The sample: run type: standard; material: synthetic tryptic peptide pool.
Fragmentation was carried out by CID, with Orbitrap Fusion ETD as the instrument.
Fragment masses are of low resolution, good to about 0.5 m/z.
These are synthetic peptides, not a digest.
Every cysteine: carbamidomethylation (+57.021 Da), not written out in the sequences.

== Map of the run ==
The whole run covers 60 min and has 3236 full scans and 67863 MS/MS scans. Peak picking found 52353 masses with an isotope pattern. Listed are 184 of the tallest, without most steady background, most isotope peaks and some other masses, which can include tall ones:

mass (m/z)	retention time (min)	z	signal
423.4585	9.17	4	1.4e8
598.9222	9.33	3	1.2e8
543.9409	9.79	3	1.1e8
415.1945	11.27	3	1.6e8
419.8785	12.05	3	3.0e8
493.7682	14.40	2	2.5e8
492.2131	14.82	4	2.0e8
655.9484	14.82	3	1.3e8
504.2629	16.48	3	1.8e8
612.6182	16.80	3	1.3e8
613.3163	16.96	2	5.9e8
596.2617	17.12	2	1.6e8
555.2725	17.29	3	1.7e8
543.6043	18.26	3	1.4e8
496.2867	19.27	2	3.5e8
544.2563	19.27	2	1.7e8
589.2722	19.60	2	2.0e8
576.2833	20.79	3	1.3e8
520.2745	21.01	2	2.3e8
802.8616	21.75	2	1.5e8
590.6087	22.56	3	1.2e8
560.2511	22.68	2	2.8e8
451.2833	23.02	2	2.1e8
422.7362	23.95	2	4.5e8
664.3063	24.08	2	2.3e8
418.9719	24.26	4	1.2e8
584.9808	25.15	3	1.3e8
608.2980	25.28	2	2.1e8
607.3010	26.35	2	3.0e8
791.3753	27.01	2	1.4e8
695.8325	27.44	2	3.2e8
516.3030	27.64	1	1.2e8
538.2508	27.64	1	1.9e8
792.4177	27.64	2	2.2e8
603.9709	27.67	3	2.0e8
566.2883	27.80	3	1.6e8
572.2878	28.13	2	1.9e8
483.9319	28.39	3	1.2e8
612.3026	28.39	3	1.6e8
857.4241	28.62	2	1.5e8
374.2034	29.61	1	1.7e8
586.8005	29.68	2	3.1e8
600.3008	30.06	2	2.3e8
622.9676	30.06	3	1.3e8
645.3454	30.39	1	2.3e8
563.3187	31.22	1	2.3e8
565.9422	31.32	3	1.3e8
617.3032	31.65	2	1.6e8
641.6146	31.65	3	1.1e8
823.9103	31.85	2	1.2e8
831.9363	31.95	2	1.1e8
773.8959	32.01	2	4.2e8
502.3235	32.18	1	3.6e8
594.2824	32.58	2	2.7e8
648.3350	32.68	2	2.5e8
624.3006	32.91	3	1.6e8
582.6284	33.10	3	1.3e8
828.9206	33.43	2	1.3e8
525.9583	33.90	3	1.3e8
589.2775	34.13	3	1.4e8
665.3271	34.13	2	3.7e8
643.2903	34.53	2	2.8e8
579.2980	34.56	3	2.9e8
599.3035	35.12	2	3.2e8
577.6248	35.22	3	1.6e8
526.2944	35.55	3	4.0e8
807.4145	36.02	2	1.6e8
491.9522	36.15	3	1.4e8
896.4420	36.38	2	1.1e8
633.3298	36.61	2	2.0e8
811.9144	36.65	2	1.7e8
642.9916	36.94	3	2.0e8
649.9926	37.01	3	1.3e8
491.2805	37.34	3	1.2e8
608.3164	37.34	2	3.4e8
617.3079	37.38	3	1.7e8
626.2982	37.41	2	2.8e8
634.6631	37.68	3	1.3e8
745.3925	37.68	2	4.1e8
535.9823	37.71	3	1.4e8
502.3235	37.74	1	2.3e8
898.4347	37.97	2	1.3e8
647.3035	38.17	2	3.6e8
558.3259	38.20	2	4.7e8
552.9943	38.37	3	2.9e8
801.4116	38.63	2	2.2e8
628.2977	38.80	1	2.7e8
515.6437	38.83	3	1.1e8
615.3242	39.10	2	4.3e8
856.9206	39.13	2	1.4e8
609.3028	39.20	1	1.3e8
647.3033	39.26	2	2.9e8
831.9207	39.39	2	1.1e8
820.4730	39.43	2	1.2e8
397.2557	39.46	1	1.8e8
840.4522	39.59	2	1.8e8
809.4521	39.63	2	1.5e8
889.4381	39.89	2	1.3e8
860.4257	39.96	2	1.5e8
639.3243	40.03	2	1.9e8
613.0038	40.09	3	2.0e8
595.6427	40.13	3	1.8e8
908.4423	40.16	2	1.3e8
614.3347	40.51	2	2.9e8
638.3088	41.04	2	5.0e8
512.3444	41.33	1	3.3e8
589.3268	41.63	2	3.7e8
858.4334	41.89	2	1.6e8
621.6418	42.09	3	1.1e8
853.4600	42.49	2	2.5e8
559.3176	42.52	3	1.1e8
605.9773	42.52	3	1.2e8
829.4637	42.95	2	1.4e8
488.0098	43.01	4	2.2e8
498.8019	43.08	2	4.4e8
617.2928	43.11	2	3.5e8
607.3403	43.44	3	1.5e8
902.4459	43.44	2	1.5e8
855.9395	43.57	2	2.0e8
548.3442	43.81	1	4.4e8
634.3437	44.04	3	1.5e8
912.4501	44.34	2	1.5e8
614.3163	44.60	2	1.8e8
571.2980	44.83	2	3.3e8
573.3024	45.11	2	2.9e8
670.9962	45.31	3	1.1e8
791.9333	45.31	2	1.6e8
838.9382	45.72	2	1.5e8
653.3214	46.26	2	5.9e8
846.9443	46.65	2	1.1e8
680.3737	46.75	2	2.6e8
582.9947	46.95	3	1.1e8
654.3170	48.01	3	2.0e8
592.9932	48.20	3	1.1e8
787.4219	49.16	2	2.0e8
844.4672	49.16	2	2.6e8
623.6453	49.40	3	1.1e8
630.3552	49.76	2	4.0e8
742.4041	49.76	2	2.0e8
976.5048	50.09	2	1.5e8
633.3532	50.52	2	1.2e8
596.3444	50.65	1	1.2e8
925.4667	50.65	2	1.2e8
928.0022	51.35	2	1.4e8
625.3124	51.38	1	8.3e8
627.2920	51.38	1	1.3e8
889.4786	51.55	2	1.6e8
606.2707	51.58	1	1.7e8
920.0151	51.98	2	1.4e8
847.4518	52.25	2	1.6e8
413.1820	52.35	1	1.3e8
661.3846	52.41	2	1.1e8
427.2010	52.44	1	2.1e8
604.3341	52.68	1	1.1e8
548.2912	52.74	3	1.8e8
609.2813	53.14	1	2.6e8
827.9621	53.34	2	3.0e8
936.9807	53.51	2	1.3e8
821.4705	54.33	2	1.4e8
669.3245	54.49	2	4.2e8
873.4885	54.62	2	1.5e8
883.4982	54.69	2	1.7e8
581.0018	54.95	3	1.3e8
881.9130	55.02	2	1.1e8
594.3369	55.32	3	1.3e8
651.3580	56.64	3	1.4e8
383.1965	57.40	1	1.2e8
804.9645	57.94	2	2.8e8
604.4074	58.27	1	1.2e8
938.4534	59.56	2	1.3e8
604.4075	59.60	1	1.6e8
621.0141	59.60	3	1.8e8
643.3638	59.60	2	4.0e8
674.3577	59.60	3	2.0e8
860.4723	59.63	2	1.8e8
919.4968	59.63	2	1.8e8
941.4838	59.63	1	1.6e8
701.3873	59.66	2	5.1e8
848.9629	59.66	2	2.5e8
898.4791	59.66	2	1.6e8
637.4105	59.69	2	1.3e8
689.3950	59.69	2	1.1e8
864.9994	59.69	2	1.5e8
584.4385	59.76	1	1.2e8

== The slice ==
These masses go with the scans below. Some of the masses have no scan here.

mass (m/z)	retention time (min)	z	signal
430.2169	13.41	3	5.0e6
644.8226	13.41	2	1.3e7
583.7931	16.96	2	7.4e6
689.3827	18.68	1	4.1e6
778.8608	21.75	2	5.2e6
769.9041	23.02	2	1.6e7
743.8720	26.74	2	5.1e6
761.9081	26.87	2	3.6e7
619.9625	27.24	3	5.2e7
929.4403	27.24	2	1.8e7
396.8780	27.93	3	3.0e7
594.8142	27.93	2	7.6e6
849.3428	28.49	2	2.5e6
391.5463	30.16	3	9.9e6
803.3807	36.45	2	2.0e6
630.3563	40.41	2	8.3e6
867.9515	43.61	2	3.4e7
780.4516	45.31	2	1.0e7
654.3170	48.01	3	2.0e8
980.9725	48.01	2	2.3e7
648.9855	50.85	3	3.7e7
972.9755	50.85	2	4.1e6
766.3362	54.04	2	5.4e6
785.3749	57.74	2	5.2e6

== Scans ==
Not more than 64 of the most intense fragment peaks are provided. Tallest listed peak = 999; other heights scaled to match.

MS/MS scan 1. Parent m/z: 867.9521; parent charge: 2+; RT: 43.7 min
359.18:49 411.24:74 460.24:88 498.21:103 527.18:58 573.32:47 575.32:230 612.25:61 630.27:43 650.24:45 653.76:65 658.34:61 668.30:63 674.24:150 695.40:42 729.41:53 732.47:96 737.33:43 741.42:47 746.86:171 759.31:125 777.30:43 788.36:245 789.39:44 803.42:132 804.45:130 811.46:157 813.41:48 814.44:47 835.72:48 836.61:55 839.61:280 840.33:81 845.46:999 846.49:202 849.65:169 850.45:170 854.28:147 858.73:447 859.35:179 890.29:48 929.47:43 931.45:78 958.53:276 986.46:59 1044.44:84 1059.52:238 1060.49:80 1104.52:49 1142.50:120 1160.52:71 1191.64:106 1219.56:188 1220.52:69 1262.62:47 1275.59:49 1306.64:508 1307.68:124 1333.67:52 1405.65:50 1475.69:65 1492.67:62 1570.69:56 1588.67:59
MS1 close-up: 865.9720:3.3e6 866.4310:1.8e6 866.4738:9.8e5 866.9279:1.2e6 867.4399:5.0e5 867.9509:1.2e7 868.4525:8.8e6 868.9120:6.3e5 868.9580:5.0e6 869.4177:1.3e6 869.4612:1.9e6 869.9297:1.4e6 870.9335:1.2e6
Fragment matches: {"359.18": "y3", "411.24": "b4-H2O", "460.24": "y4", "498.21": "b5-H2O", "575.32": "y5", "653.76": "y12++", "658.34": "b6-H2O", "674.24": "y6", "746.86": "y14++", "759.31": "b7-H2O", "777.30": "b7", "788.36": "y7", "789.39": "y7 isotope", "803.42": "y15++", "845.46": "y8", "846.49": "y8 isotope", "858.73": "parent-H2O++", "890.29": "b8", "929.47": "b9-H2O", "958.53": "y9", "1044.44": "b10-NH3", "1059.52": "y10", "1060.49": "y10 isotope", "1142.50": "b11-H2O", "1160.52": "b11", "1219.56": "y11", "1220.52": "y11 isotope", "1275.59": "b12", "1306.64": "y12", "1307.68": "y12 isotope", "1405.65": "y13", "1492.67": "y14", "1570.69": "b15-H2O", "1588.67": "b15"}
Putative peptide: EISVSCTIGNVDTVLK - confident

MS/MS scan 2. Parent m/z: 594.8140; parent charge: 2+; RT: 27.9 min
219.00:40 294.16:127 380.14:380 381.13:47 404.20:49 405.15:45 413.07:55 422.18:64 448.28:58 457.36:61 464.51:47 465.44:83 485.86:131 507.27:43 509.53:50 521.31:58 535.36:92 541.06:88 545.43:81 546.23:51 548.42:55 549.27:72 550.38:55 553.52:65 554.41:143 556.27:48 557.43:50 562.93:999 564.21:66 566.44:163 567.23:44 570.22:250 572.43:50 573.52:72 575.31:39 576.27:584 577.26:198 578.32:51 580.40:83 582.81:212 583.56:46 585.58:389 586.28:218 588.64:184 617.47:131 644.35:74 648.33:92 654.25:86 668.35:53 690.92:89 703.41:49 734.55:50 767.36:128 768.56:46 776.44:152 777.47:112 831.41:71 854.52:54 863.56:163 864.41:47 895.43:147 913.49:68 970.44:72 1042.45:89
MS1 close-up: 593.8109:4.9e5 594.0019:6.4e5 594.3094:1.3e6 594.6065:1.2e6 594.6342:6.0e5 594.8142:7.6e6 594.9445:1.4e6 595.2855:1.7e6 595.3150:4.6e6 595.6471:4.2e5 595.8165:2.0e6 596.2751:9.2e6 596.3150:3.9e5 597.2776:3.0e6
Fragment matches: {"219.00": "b2", "294.16": "y2", "404.20": "y3-H2O", "413.07": "b4", "422.18": "y3", "457.36": "y7++", "485.86": "y8++", "521.31": "y9++", "535.36": "y4", "541.06": "b5", "585.58": "parent-H2O++", "648.33": "y5", "654.25": "b6", "767.36": "b7", "776.44": "y6", "895.43": "b8", "913.49": "y7", "970.44": "y8", "1042.45": "b9"}
Putative peptide: M(ox)AGHQLLQFK - confident

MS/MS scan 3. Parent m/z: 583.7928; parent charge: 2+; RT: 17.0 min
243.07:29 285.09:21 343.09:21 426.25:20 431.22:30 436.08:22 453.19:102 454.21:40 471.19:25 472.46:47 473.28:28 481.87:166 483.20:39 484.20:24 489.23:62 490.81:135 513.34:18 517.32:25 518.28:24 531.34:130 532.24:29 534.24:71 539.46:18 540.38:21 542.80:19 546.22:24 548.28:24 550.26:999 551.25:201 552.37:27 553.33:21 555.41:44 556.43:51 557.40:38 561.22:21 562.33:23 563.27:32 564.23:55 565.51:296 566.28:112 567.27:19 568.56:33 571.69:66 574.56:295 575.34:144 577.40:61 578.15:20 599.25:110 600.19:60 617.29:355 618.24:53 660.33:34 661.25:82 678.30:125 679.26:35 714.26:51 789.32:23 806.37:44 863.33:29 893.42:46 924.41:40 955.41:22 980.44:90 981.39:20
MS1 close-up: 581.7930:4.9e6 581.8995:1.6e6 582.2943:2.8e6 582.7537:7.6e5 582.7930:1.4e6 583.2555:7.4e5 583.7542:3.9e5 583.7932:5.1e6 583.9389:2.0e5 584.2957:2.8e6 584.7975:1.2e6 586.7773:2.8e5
Fragment matches: {"243.07": "y2", "343.09": "b4-H2O", "453.19": "y4", "454.21": "y4 isotope", "471.19": "b5-H2O", "481.87": "y9-H2O++", "489.23": "b5", "490.81": "y9++", "531.34": "b10++", "534.24": "y10++", "550.26": "y5", "551.25": "y5 isotope", "574.56": "parent-H2O++", "599.25": "b6-H2O", "617.29": "b6", "618.24": "b6 isotope", "660.33": "y6-H2O", "661.25": "y6-NH3", "678.30": "y6", "679.26": "y6 isotope", "714.26": "b7", "789.32": "y7-NH3", "806.37": "y7", "893.42": "y8", "924.41": "b9", "980.44": "y9", "981.39": "y9 isotope"}
Putative peptide: VSSSQQPPLHS - confident

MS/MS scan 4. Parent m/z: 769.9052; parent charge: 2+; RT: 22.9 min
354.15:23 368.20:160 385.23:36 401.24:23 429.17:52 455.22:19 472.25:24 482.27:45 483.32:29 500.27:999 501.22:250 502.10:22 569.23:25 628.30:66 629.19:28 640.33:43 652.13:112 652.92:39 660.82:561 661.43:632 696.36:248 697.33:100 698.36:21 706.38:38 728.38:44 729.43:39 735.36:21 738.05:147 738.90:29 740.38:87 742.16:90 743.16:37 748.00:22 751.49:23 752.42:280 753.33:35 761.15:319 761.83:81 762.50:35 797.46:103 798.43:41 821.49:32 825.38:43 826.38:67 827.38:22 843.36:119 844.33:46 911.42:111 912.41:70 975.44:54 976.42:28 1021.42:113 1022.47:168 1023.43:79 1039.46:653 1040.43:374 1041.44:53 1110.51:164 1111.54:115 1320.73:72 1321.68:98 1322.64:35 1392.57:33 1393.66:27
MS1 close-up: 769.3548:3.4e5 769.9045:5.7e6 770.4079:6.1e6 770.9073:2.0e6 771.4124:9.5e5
Fragment matches: {"385.23": "y4-H2O", "401.24": "a4", "429.17": "b4", "472.25": "a5", "500.27": "y5", "501.22": "y5 isotope", "628.30": "b6", "629.19": "b6 isotope", "660.82": "y13++", "696.36": "y7", "697.33": "y7 isotope", "761.15": "parent-H2O++", "761.83": "parent-NH3++", "797.46": "y8", "798.43": "y8 isotope", "825.38": "b8-H2O", "826.38": "b8-NH3", "827.38": "b8-NH3 isotope", "843.36": "b8", "844.33": "b8 isotope", "911.42": "y9", "1021.42": "b10-H2O", "1022.47": "b10-NH3 or y10-NH3", "1039.46": "y10 or b10", "1110.51": "y11", "1111.54": "y11 isotope", "1320.73": "y13", "1321.68": "b13", "1322.64": "b13 isotope", "1392.57": "b14", "1393.66": "b14 isotope"}
Putative peptide: M(ox)APIAQNTPVPGQAK - confident

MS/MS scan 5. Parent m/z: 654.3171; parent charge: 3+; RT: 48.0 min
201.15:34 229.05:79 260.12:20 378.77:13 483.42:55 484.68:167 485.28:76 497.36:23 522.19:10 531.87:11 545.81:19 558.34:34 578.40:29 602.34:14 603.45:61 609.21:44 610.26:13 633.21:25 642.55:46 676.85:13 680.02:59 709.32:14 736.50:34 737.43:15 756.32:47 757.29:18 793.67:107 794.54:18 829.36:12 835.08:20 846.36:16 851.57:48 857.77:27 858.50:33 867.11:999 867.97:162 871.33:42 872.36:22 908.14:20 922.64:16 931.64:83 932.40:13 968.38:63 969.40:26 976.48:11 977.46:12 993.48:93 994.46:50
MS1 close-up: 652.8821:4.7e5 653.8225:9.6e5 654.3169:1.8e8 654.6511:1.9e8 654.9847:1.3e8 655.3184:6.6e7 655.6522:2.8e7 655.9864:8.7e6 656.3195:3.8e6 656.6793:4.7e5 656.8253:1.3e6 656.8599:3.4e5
Fragment matches: {"201.15": "a2", "229.05": "b2", "260.12": "y2", "484.68": "y8++", "497.36": "b8++", "558.34": "y9++", "609.21": "y5", "610.26": "y5 isotope", "680.02": "y11++", "736.50": "y12++", "756.32": "y6", "757.29": "y6 isotope", "793.67": "y13++ or b13++", "851.57": "b14++", "867.11": "y14++", "871.33": "y7", "872.36": "y7 isotope", "908.14": "b15++", "931.64": "y15++", "968.38": "y8", "969.40": "y8 isotope", "993.48": "b8", "994.46": "b8 isotope"}
Putative peptide: VEFNLKDFPDFSM(ox)DLK - confident

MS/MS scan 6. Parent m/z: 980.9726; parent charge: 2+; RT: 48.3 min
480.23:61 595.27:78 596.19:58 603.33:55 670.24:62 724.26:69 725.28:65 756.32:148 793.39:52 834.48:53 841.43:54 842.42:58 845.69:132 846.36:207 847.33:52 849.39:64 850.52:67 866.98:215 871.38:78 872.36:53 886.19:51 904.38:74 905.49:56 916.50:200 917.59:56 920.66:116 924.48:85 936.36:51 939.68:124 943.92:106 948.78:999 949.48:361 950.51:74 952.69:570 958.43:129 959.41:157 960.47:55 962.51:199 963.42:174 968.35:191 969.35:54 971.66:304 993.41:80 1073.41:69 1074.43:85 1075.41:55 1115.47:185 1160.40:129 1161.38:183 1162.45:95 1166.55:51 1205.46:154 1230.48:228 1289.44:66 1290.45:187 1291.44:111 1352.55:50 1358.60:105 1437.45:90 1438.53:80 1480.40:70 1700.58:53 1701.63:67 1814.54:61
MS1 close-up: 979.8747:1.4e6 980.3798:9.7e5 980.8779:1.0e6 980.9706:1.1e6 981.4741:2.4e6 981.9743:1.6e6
Same neutral mass as scan 5, in a different charge state and at about the same time. Shared peaks include that scan's b8, y6, y7, y8 and y14++.
Fragment matches: {"603.33": "b5", "756.32": "y6", "793.39": "y13++", "846.36": "b7", "847.33": "b7 isotope", "866.98": "y14++", "871.38": "y7", "872.36": "y7 isotope", "968.35": "y8", "969.35": "y8 isotope", "971.66": "parent-H2O++", "993.41": "b8", "1073.41": "b9-NH3", "1115.47": "y9", "1205.46": "b10", "1230.48": "y10", "1352.55": "b11", "1358.60": "y11", "1701.63": "b14"}
Putative peptide: VEFNLKDFPDFSM(ox)DLK - confident

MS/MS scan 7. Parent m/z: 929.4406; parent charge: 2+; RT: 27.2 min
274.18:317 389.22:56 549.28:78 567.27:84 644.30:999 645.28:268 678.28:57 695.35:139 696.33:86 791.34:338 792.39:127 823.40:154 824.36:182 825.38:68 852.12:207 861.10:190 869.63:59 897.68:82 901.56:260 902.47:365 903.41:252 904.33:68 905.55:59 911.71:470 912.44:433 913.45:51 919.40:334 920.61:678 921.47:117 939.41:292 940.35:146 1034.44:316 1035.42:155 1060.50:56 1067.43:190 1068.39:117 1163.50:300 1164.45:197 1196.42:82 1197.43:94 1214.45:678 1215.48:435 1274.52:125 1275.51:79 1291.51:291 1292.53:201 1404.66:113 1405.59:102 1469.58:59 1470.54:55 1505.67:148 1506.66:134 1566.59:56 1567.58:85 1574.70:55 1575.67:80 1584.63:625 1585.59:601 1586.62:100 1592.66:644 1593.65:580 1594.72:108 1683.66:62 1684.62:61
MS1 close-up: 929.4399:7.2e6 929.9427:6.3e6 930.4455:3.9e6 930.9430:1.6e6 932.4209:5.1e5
Fragment matches: {"274.18": "y2", "389.22": "y3", "549.28": "b5-H2O", "567.27": "b5", "644.30": "y6", "645.28": "y6 isotope", "678.28": "b6-NH3", "695.35": "b6", "791.34": "y7", "792.39": "y7 isotope", "824.36": "b7", "825.38": "b7 isotope", "861.10": "y15++", "919.40": "y8", "920.61": "parent-H2O++", "939.41": "b8", "940.35": "b8 isotope", "1034.44": "y9", "1035.42": "y9 isotope", "1067.43": "b9", "1068.39": "b9 isotope", "1163.50": "y10", "1164.45": "y10 isotope", "1196.42": "b10-H2O", "1197.43": "b10-NH3", "1214.45": "b10", "1215.48": "b10 isotope", "1274.52": "y11-NH3", "1275.51": "y11-NH3 isotope", "1291.51": "y11", "1292.53": "y11 isotope", "1404.66": "y12", "1405.59": "y12 isotope", "1469.58": "b13", "1470.54": "b13 isotope", "1505.67": "y13", "1506.66": "y13 isotope", "1566.59": "b14-H2O", "1567.58": "b14-NH3", "1574.70": "y14-H2O", "1575.67": "y14-NH3", "1584.63": "b14", "1585.59": "b14 isotope", "1592.66": "y14", "1593.65": "y14 isotope", "1683.66": "b15", "1684.62": "b15 isotope"}
Putative peptide: HQSTLQEDQFPSADVR - confident

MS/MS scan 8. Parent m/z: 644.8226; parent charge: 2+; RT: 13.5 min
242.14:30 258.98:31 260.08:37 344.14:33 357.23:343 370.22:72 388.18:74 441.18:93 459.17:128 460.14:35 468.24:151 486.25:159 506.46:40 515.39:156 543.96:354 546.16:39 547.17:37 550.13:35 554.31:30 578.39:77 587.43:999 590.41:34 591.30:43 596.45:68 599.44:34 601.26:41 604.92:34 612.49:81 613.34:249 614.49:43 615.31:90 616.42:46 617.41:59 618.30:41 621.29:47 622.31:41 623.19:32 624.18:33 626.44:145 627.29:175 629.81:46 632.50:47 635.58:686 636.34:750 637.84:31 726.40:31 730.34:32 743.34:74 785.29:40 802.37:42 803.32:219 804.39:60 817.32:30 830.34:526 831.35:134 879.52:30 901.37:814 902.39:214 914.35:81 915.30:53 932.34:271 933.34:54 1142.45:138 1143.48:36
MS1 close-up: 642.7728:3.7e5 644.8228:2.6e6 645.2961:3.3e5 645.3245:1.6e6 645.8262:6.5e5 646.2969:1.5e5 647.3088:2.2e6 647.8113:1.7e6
Fragment matches: {"357.23": "y3", "370.22": "b4-H2O", "388.18": "b4", "441.18": "b5-H2O", "459.17": "b5", "460.14": "b5 isotope", "468.24": "y4-H2O", "486.25": "y4", "515.39": "y9++ or b10++", "543.96": "y10++", "546.16": "b6", "587.43": "y11++", "615.31": "y5", "616.42": "y5 isotope", "635.58": "parent-H2O++", "726.40": "y6-NH3", "743.34": "y6", "785.29": "b8-H2O", "803.32": "b8", "804.39": "b8 isotope", "830.34": "y7", "831.35": "y7 isotope", "901.37": "y8", "902.39": "y8 isotope", "914.35": "b9-H2O", "932.34": "b9", "933.34": "b9 isotope", "1142.45": "b11", "1143.48": "b11 isotope"}
Putative peptide: DSGKASQEEPLK - confident

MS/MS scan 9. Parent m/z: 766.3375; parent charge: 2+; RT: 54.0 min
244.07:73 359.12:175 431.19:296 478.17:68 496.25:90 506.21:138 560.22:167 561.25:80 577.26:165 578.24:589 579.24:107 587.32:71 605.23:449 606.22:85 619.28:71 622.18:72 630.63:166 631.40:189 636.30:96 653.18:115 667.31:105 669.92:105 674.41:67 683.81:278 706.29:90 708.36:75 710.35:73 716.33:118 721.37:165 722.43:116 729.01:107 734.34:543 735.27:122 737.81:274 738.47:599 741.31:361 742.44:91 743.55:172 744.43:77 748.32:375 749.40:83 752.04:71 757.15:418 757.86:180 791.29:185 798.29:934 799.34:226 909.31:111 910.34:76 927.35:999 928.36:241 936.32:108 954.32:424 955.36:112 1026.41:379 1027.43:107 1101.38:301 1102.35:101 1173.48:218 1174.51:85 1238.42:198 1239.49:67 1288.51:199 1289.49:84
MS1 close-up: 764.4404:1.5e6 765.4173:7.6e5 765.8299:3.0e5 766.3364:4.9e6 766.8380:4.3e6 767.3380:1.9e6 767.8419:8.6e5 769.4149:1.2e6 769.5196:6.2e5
Fragment matches: {"244.07": "b2", "359.12": "b3", "431.19": "y3", "478.17": "a4", "506.21": "b4", "560.22": "y4-H2O", "577.26": "a5", "578.24": "y4", "579.24": "y4 isotope", "605.23": "b5", "606.22": "b5 isotope", "683.81": "b11++", "706.29": "a6", "716.33": "b6-H2O", "734.34": "b6", "735.27": "b6 isotope", "737.81": "y11++", "741.31": "y5", "742.44": "y5 isotope", "757.15": "parent-H2O++", "791.29": "b7", "798.29": "y6", "799.34": "y6 isotope", "909.31": "y7-H2O", "927.35": "y7", "928.36": "y7 isotope", "936.32": "b8-H2O", "954.32": "b8", "955.36": "b8 isotope", "1026.41": "y8", "1027.43": "y8 isotope", "1101.38": "b9", "1102.35": "b9 isotope", "1173.48": "y9", "1174.51": "y9 isotope", "1238.42": "b10", "1239.49": "b10 isotope", "1288.51": "y10", "1289.49": "y10 isotope"}
Putative peptide: GWDFVEGYFHQF - confident

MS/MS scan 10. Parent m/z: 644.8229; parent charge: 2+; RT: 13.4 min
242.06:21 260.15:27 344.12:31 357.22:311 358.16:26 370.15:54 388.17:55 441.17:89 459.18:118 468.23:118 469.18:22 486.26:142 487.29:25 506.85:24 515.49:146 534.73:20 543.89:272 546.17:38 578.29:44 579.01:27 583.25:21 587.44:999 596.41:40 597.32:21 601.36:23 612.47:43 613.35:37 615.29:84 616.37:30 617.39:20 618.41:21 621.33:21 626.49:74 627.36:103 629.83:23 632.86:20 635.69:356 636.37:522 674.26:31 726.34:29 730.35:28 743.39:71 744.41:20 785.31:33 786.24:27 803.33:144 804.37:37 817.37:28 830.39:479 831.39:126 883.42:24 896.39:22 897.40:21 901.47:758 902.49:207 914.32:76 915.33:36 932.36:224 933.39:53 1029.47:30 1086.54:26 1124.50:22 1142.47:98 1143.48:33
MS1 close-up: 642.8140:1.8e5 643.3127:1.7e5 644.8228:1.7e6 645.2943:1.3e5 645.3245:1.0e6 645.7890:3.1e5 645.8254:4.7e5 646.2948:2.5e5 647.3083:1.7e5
The same precursor as scan 8 and at about the same time. Recurring here: that scan's y3, y4, y5, y6, y7, y8, y10++ and y11++.
Fragment matches: {"242.06": "b3-H2O", "357.22": "y3", "358.16": "y3 isotope", "370.15": "b4-H2O", "388.17": "b4", "441.17": "b5-H2O", "459.18": "b5", "468.23": "y4-H2O", "486.26": "y4", "487.29": "y4 isotope", "515.49": "y9++ or b10++", "543.89": "y10++", "546.17": "b6", "587.44": "y11++", "615.29": "y5", "616.37": "y5 isotope", "635.69": "parent-H2O++", "674.26": "b7", "726.34": "y6-NH3", "743.39": "y6", "744.41": "y6 isotope", "785.31": "b8-H2O", "803.33": "b8", "804.37": "b8 isotope", "830.39": "y7", "831.39": "y7 isotope", "883.42": "y8-H2O", "901.47": "y8", "902.49": "y8 isotope", "914.32": "b9-H2O", "932.36": "b9", "933.39": "b9 isotope", "1086.54": "y10", "1124.50": "b11-H2O", "1142.47": "b11", "1143.48": "b11 isotope"}
Putative peptide: DSGKASQEEPLK - confident

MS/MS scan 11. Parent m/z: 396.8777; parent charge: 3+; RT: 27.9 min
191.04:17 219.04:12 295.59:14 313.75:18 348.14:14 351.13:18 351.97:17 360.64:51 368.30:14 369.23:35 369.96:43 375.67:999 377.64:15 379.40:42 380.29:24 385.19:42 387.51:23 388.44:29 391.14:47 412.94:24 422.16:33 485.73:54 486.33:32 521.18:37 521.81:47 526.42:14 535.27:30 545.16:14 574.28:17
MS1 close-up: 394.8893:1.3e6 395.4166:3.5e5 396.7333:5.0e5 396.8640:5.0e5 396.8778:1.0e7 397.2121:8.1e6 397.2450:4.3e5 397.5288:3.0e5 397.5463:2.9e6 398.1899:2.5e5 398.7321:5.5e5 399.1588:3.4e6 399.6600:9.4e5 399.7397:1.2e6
Same neutral mass as scan 2, at another charge and at about the same time. Shared peaks include scan 2's y3, y4, y8++ and y9++.
Fragment matches: {"375.67": "b7-H2O++ or b7-NH3++", "422.16": "y3", "485.73": "y8++", "521.18": "y9++", "535.27": "y4"}
Putative peptide: M(ox)AGHQLLQFK - confident

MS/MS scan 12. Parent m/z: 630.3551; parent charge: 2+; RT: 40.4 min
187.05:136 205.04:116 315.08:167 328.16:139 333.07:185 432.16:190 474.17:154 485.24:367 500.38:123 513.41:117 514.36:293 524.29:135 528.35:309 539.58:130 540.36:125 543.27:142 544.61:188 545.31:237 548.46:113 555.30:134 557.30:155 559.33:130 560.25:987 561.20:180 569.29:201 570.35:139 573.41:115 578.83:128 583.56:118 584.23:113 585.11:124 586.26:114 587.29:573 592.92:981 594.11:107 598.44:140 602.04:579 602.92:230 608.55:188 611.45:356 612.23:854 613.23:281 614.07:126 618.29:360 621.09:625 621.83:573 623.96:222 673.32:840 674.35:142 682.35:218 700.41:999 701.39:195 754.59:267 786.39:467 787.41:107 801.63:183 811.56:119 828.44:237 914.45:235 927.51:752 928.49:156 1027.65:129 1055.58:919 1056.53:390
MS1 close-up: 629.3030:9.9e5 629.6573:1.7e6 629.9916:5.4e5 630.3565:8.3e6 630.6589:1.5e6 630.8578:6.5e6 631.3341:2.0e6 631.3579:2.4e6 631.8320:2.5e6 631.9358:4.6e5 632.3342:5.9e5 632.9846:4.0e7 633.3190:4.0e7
Fragment matches: {"187.05": "y2-H2O", "205.04": "y2 or a2", "315.08": "y3-H2O", "328.16": "b3-H2O", "333.07": "y3", "432.16": "y4", "474.17": "b4", "514.36": "y9++", "528.35": "b9++", "543.27": "y5-NH3", "560.25": "y5", "561.20": "y5 isotope", "569.29": "b5-H2O", "587.29": "b5", "592.92": "b10++", "621.09": "parent-H2O++", "673.32": "y6", "674.35": "y6 isotope", "682.35": "b6-H2O", "700.41": "b6", "701.39": "b6 isotope", "786.39": "y7", "787.41": "y7 isotope", "828.44": "b7", "914.45": "y8", "927.51": "b8", "928.49": "b8 isotope", "1027.65": "y9", "1055.58": "b9", "1056.53": "b9 isotope"}
Putative peptide: MTLQLIKVQEG - confident

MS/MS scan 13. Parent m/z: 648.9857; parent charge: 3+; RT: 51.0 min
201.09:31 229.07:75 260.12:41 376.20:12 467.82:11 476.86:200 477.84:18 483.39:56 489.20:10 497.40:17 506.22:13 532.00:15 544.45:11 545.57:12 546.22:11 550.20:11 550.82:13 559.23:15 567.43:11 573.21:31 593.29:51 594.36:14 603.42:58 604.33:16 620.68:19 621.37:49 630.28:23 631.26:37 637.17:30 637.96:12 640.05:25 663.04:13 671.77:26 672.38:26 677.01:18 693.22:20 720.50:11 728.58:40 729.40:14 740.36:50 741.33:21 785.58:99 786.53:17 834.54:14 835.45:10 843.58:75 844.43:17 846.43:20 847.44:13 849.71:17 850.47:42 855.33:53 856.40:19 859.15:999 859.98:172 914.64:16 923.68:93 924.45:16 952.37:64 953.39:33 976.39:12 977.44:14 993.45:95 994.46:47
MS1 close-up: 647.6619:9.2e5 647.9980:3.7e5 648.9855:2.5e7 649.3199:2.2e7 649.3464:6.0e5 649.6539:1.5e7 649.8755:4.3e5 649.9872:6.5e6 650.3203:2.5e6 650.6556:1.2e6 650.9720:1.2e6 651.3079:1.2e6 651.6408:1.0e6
Relative to scan 5, the neutral mass is about 15.99 Da lighter. Recurring here: scan 5's b2, b8 and y2. Moved by the same mass, divided by the ion's charge: scan 5's b14++ to 843.58, y5 to 593.29, y6 to 740.36, y7 to 855.33, y8 to 952.37.
Fragment matches: {"201.09": "a2", "229.07": "b2", "260.12": "y2", "476.86": "y8++", "593.29": "y5", "594.36": "y5 isotope", "671.77": "y11++", "728.58": "y12++", "740.36": "y6", "741.33": "y6 isotope", "785.58": "y13++", "843.58": "b14++", "855.33": "y7", "856.40": "y7 isotope", "859.15": "y14++", "923.68": "y15++", "952.37": "y8", "953.39": "y8 isotope", "993.45": "b8", "994.46": "b8 isotope"}
Putative peptide: VEFNLKDFPDFSMDLK - confident

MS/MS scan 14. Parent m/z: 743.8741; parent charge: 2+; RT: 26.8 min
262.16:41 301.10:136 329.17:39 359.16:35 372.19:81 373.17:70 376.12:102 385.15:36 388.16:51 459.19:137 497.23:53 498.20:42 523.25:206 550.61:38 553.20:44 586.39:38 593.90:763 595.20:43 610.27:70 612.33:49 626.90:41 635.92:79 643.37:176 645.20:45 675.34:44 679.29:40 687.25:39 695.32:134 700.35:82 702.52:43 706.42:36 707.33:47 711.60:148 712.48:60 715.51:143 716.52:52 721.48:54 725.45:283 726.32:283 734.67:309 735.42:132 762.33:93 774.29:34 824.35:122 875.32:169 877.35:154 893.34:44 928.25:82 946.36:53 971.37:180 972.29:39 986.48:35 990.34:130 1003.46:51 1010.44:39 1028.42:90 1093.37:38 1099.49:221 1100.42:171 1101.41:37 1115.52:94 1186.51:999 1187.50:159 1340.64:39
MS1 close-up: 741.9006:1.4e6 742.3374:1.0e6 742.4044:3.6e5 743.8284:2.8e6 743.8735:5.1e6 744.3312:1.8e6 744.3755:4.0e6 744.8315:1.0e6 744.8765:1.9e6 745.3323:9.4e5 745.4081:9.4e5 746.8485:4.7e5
Fragment matches: {"301.10": "b3", "372.19": "y3", "459.19": "y4", "497.23": "b5", "593.90": "y11++", "610.27": "b6", "643.37": "y12++", "675.34": "y6", "700.35": "y13++", "707.33": "b7-H2O", "725.45": "b7", "734.67": "parent-H2O++", "762.33": "y7", "877.35": "y8", "990.34": "y9", "1010.44": "b10-H2O", "1028.42": "b10", "1115.52": "b11", "1186.51": "y11", "1187.50": "y11 isotope", "1340.64": "b13"}
Putative peptide: SNVPVLDSSESPQK - confident

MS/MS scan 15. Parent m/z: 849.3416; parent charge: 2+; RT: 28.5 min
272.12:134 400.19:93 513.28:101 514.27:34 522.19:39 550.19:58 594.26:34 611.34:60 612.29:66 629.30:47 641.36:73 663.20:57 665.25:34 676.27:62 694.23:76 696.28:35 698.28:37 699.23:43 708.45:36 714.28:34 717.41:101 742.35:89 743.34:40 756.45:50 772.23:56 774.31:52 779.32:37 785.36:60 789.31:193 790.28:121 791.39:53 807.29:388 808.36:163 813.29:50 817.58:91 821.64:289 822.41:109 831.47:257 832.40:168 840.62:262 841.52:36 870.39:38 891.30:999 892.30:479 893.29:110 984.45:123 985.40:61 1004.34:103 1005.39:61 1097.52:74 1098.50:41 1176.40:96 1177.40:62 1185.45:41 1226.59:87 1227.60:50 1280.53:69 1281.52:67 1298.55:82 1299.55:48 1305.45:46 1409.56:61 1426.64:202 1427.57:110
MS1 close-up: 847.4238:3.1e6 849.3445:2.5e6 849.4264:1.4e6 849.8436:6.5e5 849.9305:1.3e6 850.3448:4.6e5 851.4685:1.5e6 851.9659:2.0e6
Fragment matches: {"522.19": "b4", "550.19": "y4", "665.25": "y5", "676.27": "b6-H2O", "694.23": "b6", "717.41": "y12++", "779.32": "a7", "789.31": "b7-H2O", "807.29": "b7", "808.36": "b7 isotope", "840.62": "parent-H2O++", "891.30": "y7", "892.30": "y7 isotope", "1004.34": "y8", "1176.40": "y10", "1177.40": "y10 isotope", "1305.45": "y11"}
Putative peptide: YTQEGDIPEDSCFH - confident

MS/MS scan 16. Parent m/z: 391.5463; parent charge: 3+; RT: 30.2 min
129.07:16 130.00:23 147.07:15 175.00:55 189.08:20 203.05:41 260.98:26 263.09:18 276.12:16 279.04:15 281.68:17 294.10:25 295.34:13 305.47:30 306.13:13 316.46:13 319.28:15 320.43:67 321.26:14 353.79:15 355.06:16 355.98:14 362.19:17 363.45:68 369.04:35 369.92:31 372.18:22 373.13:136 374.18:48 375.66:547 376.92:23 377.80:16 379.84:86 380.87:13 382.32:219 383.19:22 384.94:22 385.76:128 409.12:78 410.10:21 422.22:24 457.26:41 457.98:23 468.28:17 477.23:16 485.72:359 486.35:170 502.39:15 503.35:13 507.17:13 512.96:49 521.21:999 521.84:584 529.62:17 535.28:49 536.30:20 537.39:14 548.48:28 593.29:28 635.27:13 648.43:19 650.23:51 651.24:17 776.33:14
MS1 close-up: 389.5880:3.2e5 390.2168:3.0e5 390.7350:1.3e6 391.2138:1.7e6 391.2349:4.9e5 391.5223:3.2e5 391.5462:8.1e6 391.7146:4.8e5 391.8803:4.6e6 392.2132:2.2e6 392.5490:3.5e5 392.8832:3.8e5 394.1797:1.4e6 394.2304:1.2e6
Relative to scan 11, this peptide measures about 15.99 Da lighter. Shared peaks include that scan's y3, y4, y8++ and y9++.
Fragment matches: {"175.00": "a2", "203.05": "b2", "294.10": "y2", "379.84": "y6-H2O++", "385.76": "parent-H2O+++", "422.22": "y3", "457.26": "y7++", "485.72": "y8++", "521.21": "y9++", "535.28": "y4", "536.30": "y4 isotope"}
Putative peptide: MAGHQLLQFK - confident

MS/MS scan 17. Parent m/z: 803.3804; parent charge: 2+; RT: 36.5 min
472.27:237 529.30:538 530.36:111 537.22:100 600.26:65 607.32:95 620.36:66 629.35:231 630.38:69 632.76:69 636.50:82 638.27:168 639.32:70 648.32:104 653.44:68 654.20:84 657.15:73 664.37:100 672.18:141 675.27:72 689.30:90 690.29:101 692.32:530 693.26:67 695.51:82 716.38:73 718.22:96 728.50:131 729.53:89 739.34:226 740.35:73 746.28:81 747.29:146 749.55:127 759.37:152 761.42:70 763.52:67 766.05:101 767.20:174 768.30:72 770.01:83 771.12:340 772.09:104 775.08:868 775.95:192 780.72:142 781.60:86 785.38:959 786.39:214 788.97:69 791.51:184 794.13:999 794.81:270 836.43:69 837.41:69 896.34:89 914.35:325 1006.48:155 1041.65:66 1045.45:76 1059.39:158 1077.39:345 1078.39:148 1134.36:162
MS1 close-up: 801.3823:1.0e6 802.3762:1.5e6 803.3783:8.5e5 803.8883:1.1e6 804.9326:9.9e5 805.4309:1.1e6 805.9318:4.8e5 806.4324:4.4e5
Fragment matches: {"472.27": "y4", "529.30": "y5", "530.36": "y5 isotope", "600.26": "b5", "675.27": "y6-NH3", "692.32": "y6", "693.26": "y6 isotope", "791.51": "y7", "794.13": "parent-H2O++", "896.34": "b8-H2O", "914.35": "b8", "1006.48": "y9", "1059.39": "b9-H2O", "1077.39": "b9 or y10", "1134.36": "b10"}
Putative peptide: YSDYASQVYGPLSR - confident

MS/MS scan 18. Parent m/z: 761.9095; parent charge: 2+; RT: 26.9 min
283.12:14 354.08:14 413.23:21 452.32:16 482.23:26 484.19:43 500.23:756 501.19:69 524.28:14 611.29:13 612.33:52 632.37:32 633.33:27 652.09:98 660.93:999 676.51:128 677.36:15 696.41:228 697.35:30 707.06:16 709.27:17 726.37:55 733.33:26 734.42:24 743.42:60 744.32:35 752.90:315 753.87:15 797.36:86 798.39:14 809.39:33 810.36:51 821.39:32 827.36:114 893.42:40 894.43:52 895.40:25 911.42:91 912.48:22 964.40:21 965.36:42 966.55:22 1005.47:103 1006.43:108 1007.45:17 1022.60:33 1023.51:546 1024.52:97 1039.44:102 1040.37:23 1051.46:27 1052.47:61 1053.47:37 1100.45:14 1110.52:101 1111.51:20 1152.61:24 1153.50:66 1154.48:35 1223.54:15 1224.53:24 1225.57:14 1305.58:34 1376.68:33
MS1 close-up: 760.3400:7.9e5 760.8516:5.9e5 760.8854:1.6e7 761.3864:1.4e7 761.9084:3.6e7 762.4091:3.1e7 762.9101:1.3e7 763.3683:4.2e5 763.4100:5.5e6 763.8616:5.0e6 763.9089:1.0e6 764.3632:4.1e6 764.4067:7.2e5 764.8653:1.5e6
Compared with scan 4, this peptide measures about 15.99 Da lighter. Shared peaks include that scan's y5, y7, y8, y9, y11 and y13++. Shifted by that mass: scan 4's b4 to 413.23, b8 to 827.36, b13 to 1305.58, b14 to 1376.68.
Fragment matches: {"413.23": "b4", "482.23": "y5-H2O", "484.19": "b5", "500.23": "y5", "501.19": "y5 isotope", "652.09": "y13-H2O++", "660.93": "y13++", "696.41": "y7", "697.35": "y7 isotope", "709.27": "b7-NH3", "726.37": "b7", "752.90": "parent-H2O++", "797.36": "y8", "798.39": "y8 isotope", "809.39": "b8-H2O", "810.36": "b8-NH3", "827.36": "b8", "893.42": "y9-H2O", "894.43": "y9-NH3", "895.40": "y9-NH3 isotope", "911.42": "y9", "912.48": "y9 isotope", "1005.47": "b10-H2O", "1006.43": "b10-NH3", "1007.45": "b10-NH3 isotope", "1023.51": "b10", "1024.52": "b10 isotope", "1039.44": "y10", "1040.37": "y10 isotope", "1110.52": "y11", "1111.51": "y11 isotope", "1305.58": "b13", "1376.68": "b14"}
Putative peptide: MAPIAQNTPVPGQAK - confident

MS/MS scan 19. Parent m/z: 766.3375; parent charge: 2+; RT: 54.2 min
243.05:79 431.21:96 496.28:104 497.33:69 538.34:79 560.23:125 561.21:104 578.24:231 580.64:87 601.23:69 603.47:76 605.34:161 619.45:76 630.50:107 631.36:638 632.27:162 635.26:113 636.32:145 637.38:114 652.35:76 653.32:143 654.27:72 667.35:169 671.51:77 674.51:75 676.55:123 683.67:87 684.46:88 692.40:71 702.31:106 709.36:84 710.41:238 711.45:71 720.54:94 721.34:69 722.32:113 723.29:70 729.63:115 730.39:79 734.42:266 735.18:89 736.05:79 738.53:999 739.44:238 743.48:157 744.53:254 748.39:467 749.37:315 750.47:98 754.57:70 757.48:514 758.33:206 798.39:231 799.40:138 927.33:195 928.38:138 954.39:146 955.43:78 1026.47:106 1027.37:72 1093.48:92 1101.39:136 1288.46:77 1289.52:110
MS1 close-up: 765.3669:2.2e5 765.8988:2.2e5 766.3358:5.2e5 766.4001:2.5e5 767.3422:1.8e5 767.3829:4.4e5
Same precursor as scan 9 and at about the same time. Recurring here: scan 9's b8, b9, y3, y4, y6, y7, y8 and y10.
Fragment matches: {"431.21": "y3", "560.23": "y4-H2O", "578.24": "y4", "605.34": "b5", "734.42": "b6", "757.48": "parent-H2O++", "798.39": "y6", "799.40": "y6 isotope", "927.33": "y7", "928.38": "y7 isotope", "954.39": "b8", "955.43": "b8 isotope", "1026.47": "y8", "1027.37": "y8 isotope", "1101.39": "b9", "1288.46": "y10"}
Putative peptide: GWDFVEGYFHQF - confident

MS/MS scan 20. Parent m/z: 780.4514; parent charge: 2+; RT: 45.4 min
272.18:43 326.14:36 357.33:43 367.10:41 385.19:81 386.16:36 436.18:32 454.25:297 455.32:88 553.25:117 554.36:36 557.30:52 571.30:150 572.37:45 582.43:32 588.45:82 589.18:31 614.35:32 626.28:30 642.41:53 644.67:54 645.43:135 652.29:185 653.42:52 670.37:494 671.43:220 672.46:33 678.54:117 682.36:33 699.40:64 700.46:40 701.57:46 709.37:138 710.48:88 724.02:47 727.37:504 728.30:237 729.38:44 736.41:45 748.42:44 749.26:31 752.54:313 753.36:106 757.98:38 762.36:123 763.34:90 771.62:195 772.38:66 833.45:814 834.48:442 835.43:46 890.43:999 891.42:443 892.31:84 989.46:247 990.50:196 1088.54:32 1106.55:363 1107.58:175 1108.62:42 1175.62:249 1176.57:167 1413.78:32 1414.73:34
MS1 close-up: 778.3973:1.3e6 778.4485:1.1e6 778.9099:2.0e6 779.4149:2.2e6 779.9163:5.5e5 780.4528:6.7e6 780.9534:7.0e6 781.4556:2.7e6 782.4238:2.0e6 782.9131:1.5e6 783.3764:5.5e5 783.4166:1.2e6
Fragment matches: {"272.18": "b3", "367.10": "b4-H2O", "385.19": "b4", "436.18": "y4-H2O", "454.25": "y4", "455.32": "y4 isotope", "553.25": "b5-H2O", "554.36": "b5-H2O isotope", "571.30": "b5", "572.37": "b5 isotope", "582.43": "y5", "588.45": "y11++", "642.41": "a6", "652.29": "b6-H2O", "653.42": "b6-H2O isotope", "670.37": "b6", "671.43": "b6 isotope", "699.40": "a7", "701.57": "y13++", "709.37": "b7-H2O", "727.37": "b7", "728.30": "b7 isotope", "736.41": "y7", "771.62": "parent-H2O++", "833.45": "y8", "834.48": "y8 isotope", "890.43": "y9", "891.42": "y9 isotope", "989.46": "y10", "990.50": "y10 isotope", "1088.54": "b11-H2O", "1106.55": "b11", "1107.58": "b11 isotope", "1175.62": "y11", "1176.57": "y11 isotope", "1413.78": "b14", "1414.73": "b14 isotope"}
Putative peptide: SALIWVGPPGQPPLK - confident

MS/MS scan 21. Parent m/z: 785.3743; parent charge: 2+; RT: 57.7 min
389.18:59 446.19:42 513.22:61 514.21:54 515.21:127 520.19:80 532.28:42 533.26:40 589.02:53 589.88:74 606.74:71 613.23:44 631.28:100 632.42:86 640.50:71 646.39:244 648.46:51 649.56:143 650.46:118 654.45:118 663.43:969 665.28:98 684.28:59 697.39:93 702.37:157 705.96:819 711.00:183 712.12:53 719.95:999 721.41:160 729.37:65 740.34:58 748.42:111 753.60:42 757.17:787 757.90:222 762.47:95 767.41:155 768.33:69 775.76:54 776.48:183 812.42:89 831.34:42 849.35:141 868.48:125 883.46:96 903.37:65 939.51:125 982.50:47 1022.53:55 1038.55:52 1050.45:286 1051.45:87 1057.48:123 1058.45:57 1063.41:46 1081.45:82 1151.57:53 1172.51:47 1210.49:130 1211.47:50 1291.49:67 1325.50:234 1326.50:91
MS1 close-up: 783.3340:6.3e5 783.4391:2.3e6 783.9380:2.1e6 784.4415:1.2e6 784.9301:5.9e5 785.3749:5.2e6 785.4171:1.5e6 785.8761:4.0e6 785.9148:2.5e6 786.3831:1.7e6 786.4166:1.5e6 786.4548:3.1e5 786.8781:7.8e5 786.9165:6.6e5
Fragment matches: {"520.19": "y4", "654.45": "y10++ or b10-H2O++", "663.43": "b10++", "719.95": "b11++", "740.34": "b6", "776.48": "parent-H2O++", "903.37": "b7", "1022.53": "a8", "1050.45": "b8", "1051.45": "b8 isotope", "1063.41": "y8-H2O", "1081.45": "y8", "1210.49": "b9", "1211.47": "b9 isotope", "1325.50": "b10", "1326.50": "b10 isotope"}
Putative peptide: FDLINHYFCDLL - confident

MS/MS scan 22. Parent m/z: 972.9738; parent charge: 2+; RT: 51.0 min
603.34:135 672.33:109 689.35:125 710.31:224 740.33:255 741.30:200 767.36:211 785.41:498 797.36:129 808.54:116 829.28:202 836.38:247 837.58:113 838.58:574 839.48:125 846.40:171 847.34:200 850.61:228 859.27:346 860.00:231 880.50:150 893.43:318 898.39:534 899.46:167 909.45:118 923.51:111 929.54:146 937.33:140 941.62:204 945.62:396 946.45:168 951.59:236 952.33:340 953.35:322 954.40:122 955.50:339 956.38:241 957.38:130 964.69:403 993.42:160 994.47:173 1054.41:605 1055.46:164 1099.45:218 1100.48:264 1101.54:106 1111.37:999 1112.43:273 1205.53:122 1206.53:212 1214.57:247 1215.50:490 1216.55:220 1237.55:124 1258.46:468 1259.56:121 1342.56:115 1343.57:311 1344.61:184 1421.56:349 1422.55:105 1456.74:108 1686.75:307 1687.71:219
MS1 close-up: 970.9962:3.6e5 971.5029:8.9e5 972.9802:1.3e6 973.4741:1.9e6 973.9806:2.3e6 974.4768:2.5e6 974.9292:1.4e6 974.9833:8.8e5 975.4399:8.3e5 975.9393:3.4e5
Same neutral mass as scan 13, at another charge and at about the same time. Shared peaks include that scan's b8, y6, y8, y13++, y14++ and y15++.
Fragment matches: {"603.34": "b5", "740.33": "y6", "785.41": "y13++", "829.28": "b7-NH3", "846.40": "b7", "859.27": "y14++", "923.51": "y15++", "952.33": "y8", "993.42": "b8", "1099.45": "y9", "1205.53": "b10", "1214.57": "y10", "1342.56": "y11", "1421.56": "b12-H2O", "1422.55": "b12-H2O isotope"}
Putative peptide: VEFNLKDFPDFSMDLK - confident

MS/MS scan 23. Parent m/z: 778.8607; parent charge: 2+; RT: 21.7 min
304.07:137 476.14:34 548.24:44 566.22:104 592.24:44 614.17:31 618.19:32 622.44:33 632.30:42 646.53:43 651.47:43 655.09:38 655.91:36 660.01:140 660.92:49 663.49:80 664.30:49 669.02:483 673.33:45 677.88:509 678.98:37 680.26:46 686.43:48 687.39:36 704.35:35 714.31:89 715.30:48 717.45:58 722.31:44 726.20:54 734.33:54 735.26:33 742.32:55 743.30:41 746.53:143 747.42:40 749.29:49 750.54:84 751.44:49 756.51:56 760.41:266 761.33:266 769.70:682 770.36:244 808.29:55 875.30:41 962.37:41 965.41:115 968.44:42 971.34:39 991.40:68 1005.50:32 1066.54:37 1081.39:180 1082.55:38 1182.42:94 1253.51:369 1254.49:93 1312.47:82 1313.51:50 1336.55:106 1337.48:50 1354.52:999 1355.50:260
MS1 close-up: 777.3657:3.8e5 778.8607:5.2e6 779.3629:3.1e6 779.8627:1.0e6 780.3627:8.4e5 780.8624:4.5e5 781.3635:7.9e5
Fragment matches: {"304.07": "y3", "476.14": "y5", "548.24": "b6-H2O", "566.22": "b6", "677.88": "b13++", "680.26": "b7", "749.29": "y7", "750.54": "y14++", "769.70": "parent-H2O++", "808.29": "b8", "968.44": "b9", "991.40": "y9", "1081.39": "b10", "1082.55": "b10 isotope", "1182.42": "b11", "1253.51": "b12", "1254.49": "b12 isotope", "1336.55": "b13-H2O", "1354.52": "b13", "1355.50": "b13 isotope"}
Putative peptide: GGHNTVNQCLTATPS - confident

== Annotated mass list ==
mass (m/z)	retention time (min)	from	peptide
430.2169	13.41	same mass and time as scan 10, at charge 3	DSGKASQEEPLK
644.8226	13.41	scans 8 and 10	DSGKASQEEPLK
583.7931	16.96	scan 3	VSSSQQPPLHS
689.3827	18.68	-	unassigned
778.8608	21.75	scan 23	GGHNTVNQCLTATPS
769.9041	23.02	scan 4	M(ox)APIAQNTPVPGQAK
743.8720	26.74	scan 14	SNVPVLDSSESPQK
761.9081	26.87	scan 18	MAPIAQNTPVPGQAK
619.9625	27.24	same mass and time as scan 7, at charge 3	HQSTLQEDQFPSADVR
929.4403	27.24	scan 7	HQSTLQEDQFPSADVR
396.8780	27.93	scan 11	M(ox)AGHQLLQFK
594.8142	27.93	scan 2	M(ox)AGHQLLQFK
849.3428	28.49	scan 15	YTQEGDIPEDSCFH
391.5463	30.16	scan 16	MAGHQLLQFK
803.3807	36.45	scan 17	YSDYASQVYGPLSR
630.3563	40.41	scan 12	MTLQLIKVQEG
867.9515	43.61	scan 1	EISVSCTIGNVDTVLK
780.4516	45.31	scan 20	SALIWVGPPGQPPLK
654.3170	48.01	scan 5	VEFNLKDFPDFSM(ox)DLK
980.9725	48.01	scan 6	VEFNLKDFPDFSM(ox)DLK
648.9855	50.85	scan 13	VEFNLKDFPDFSMDLK
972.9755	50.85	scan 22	VEFNLKDFPDFSMDLK
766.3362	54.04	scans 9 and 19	GWDFVEGYFHQF
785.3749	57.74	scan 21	FDLINHYFCDLL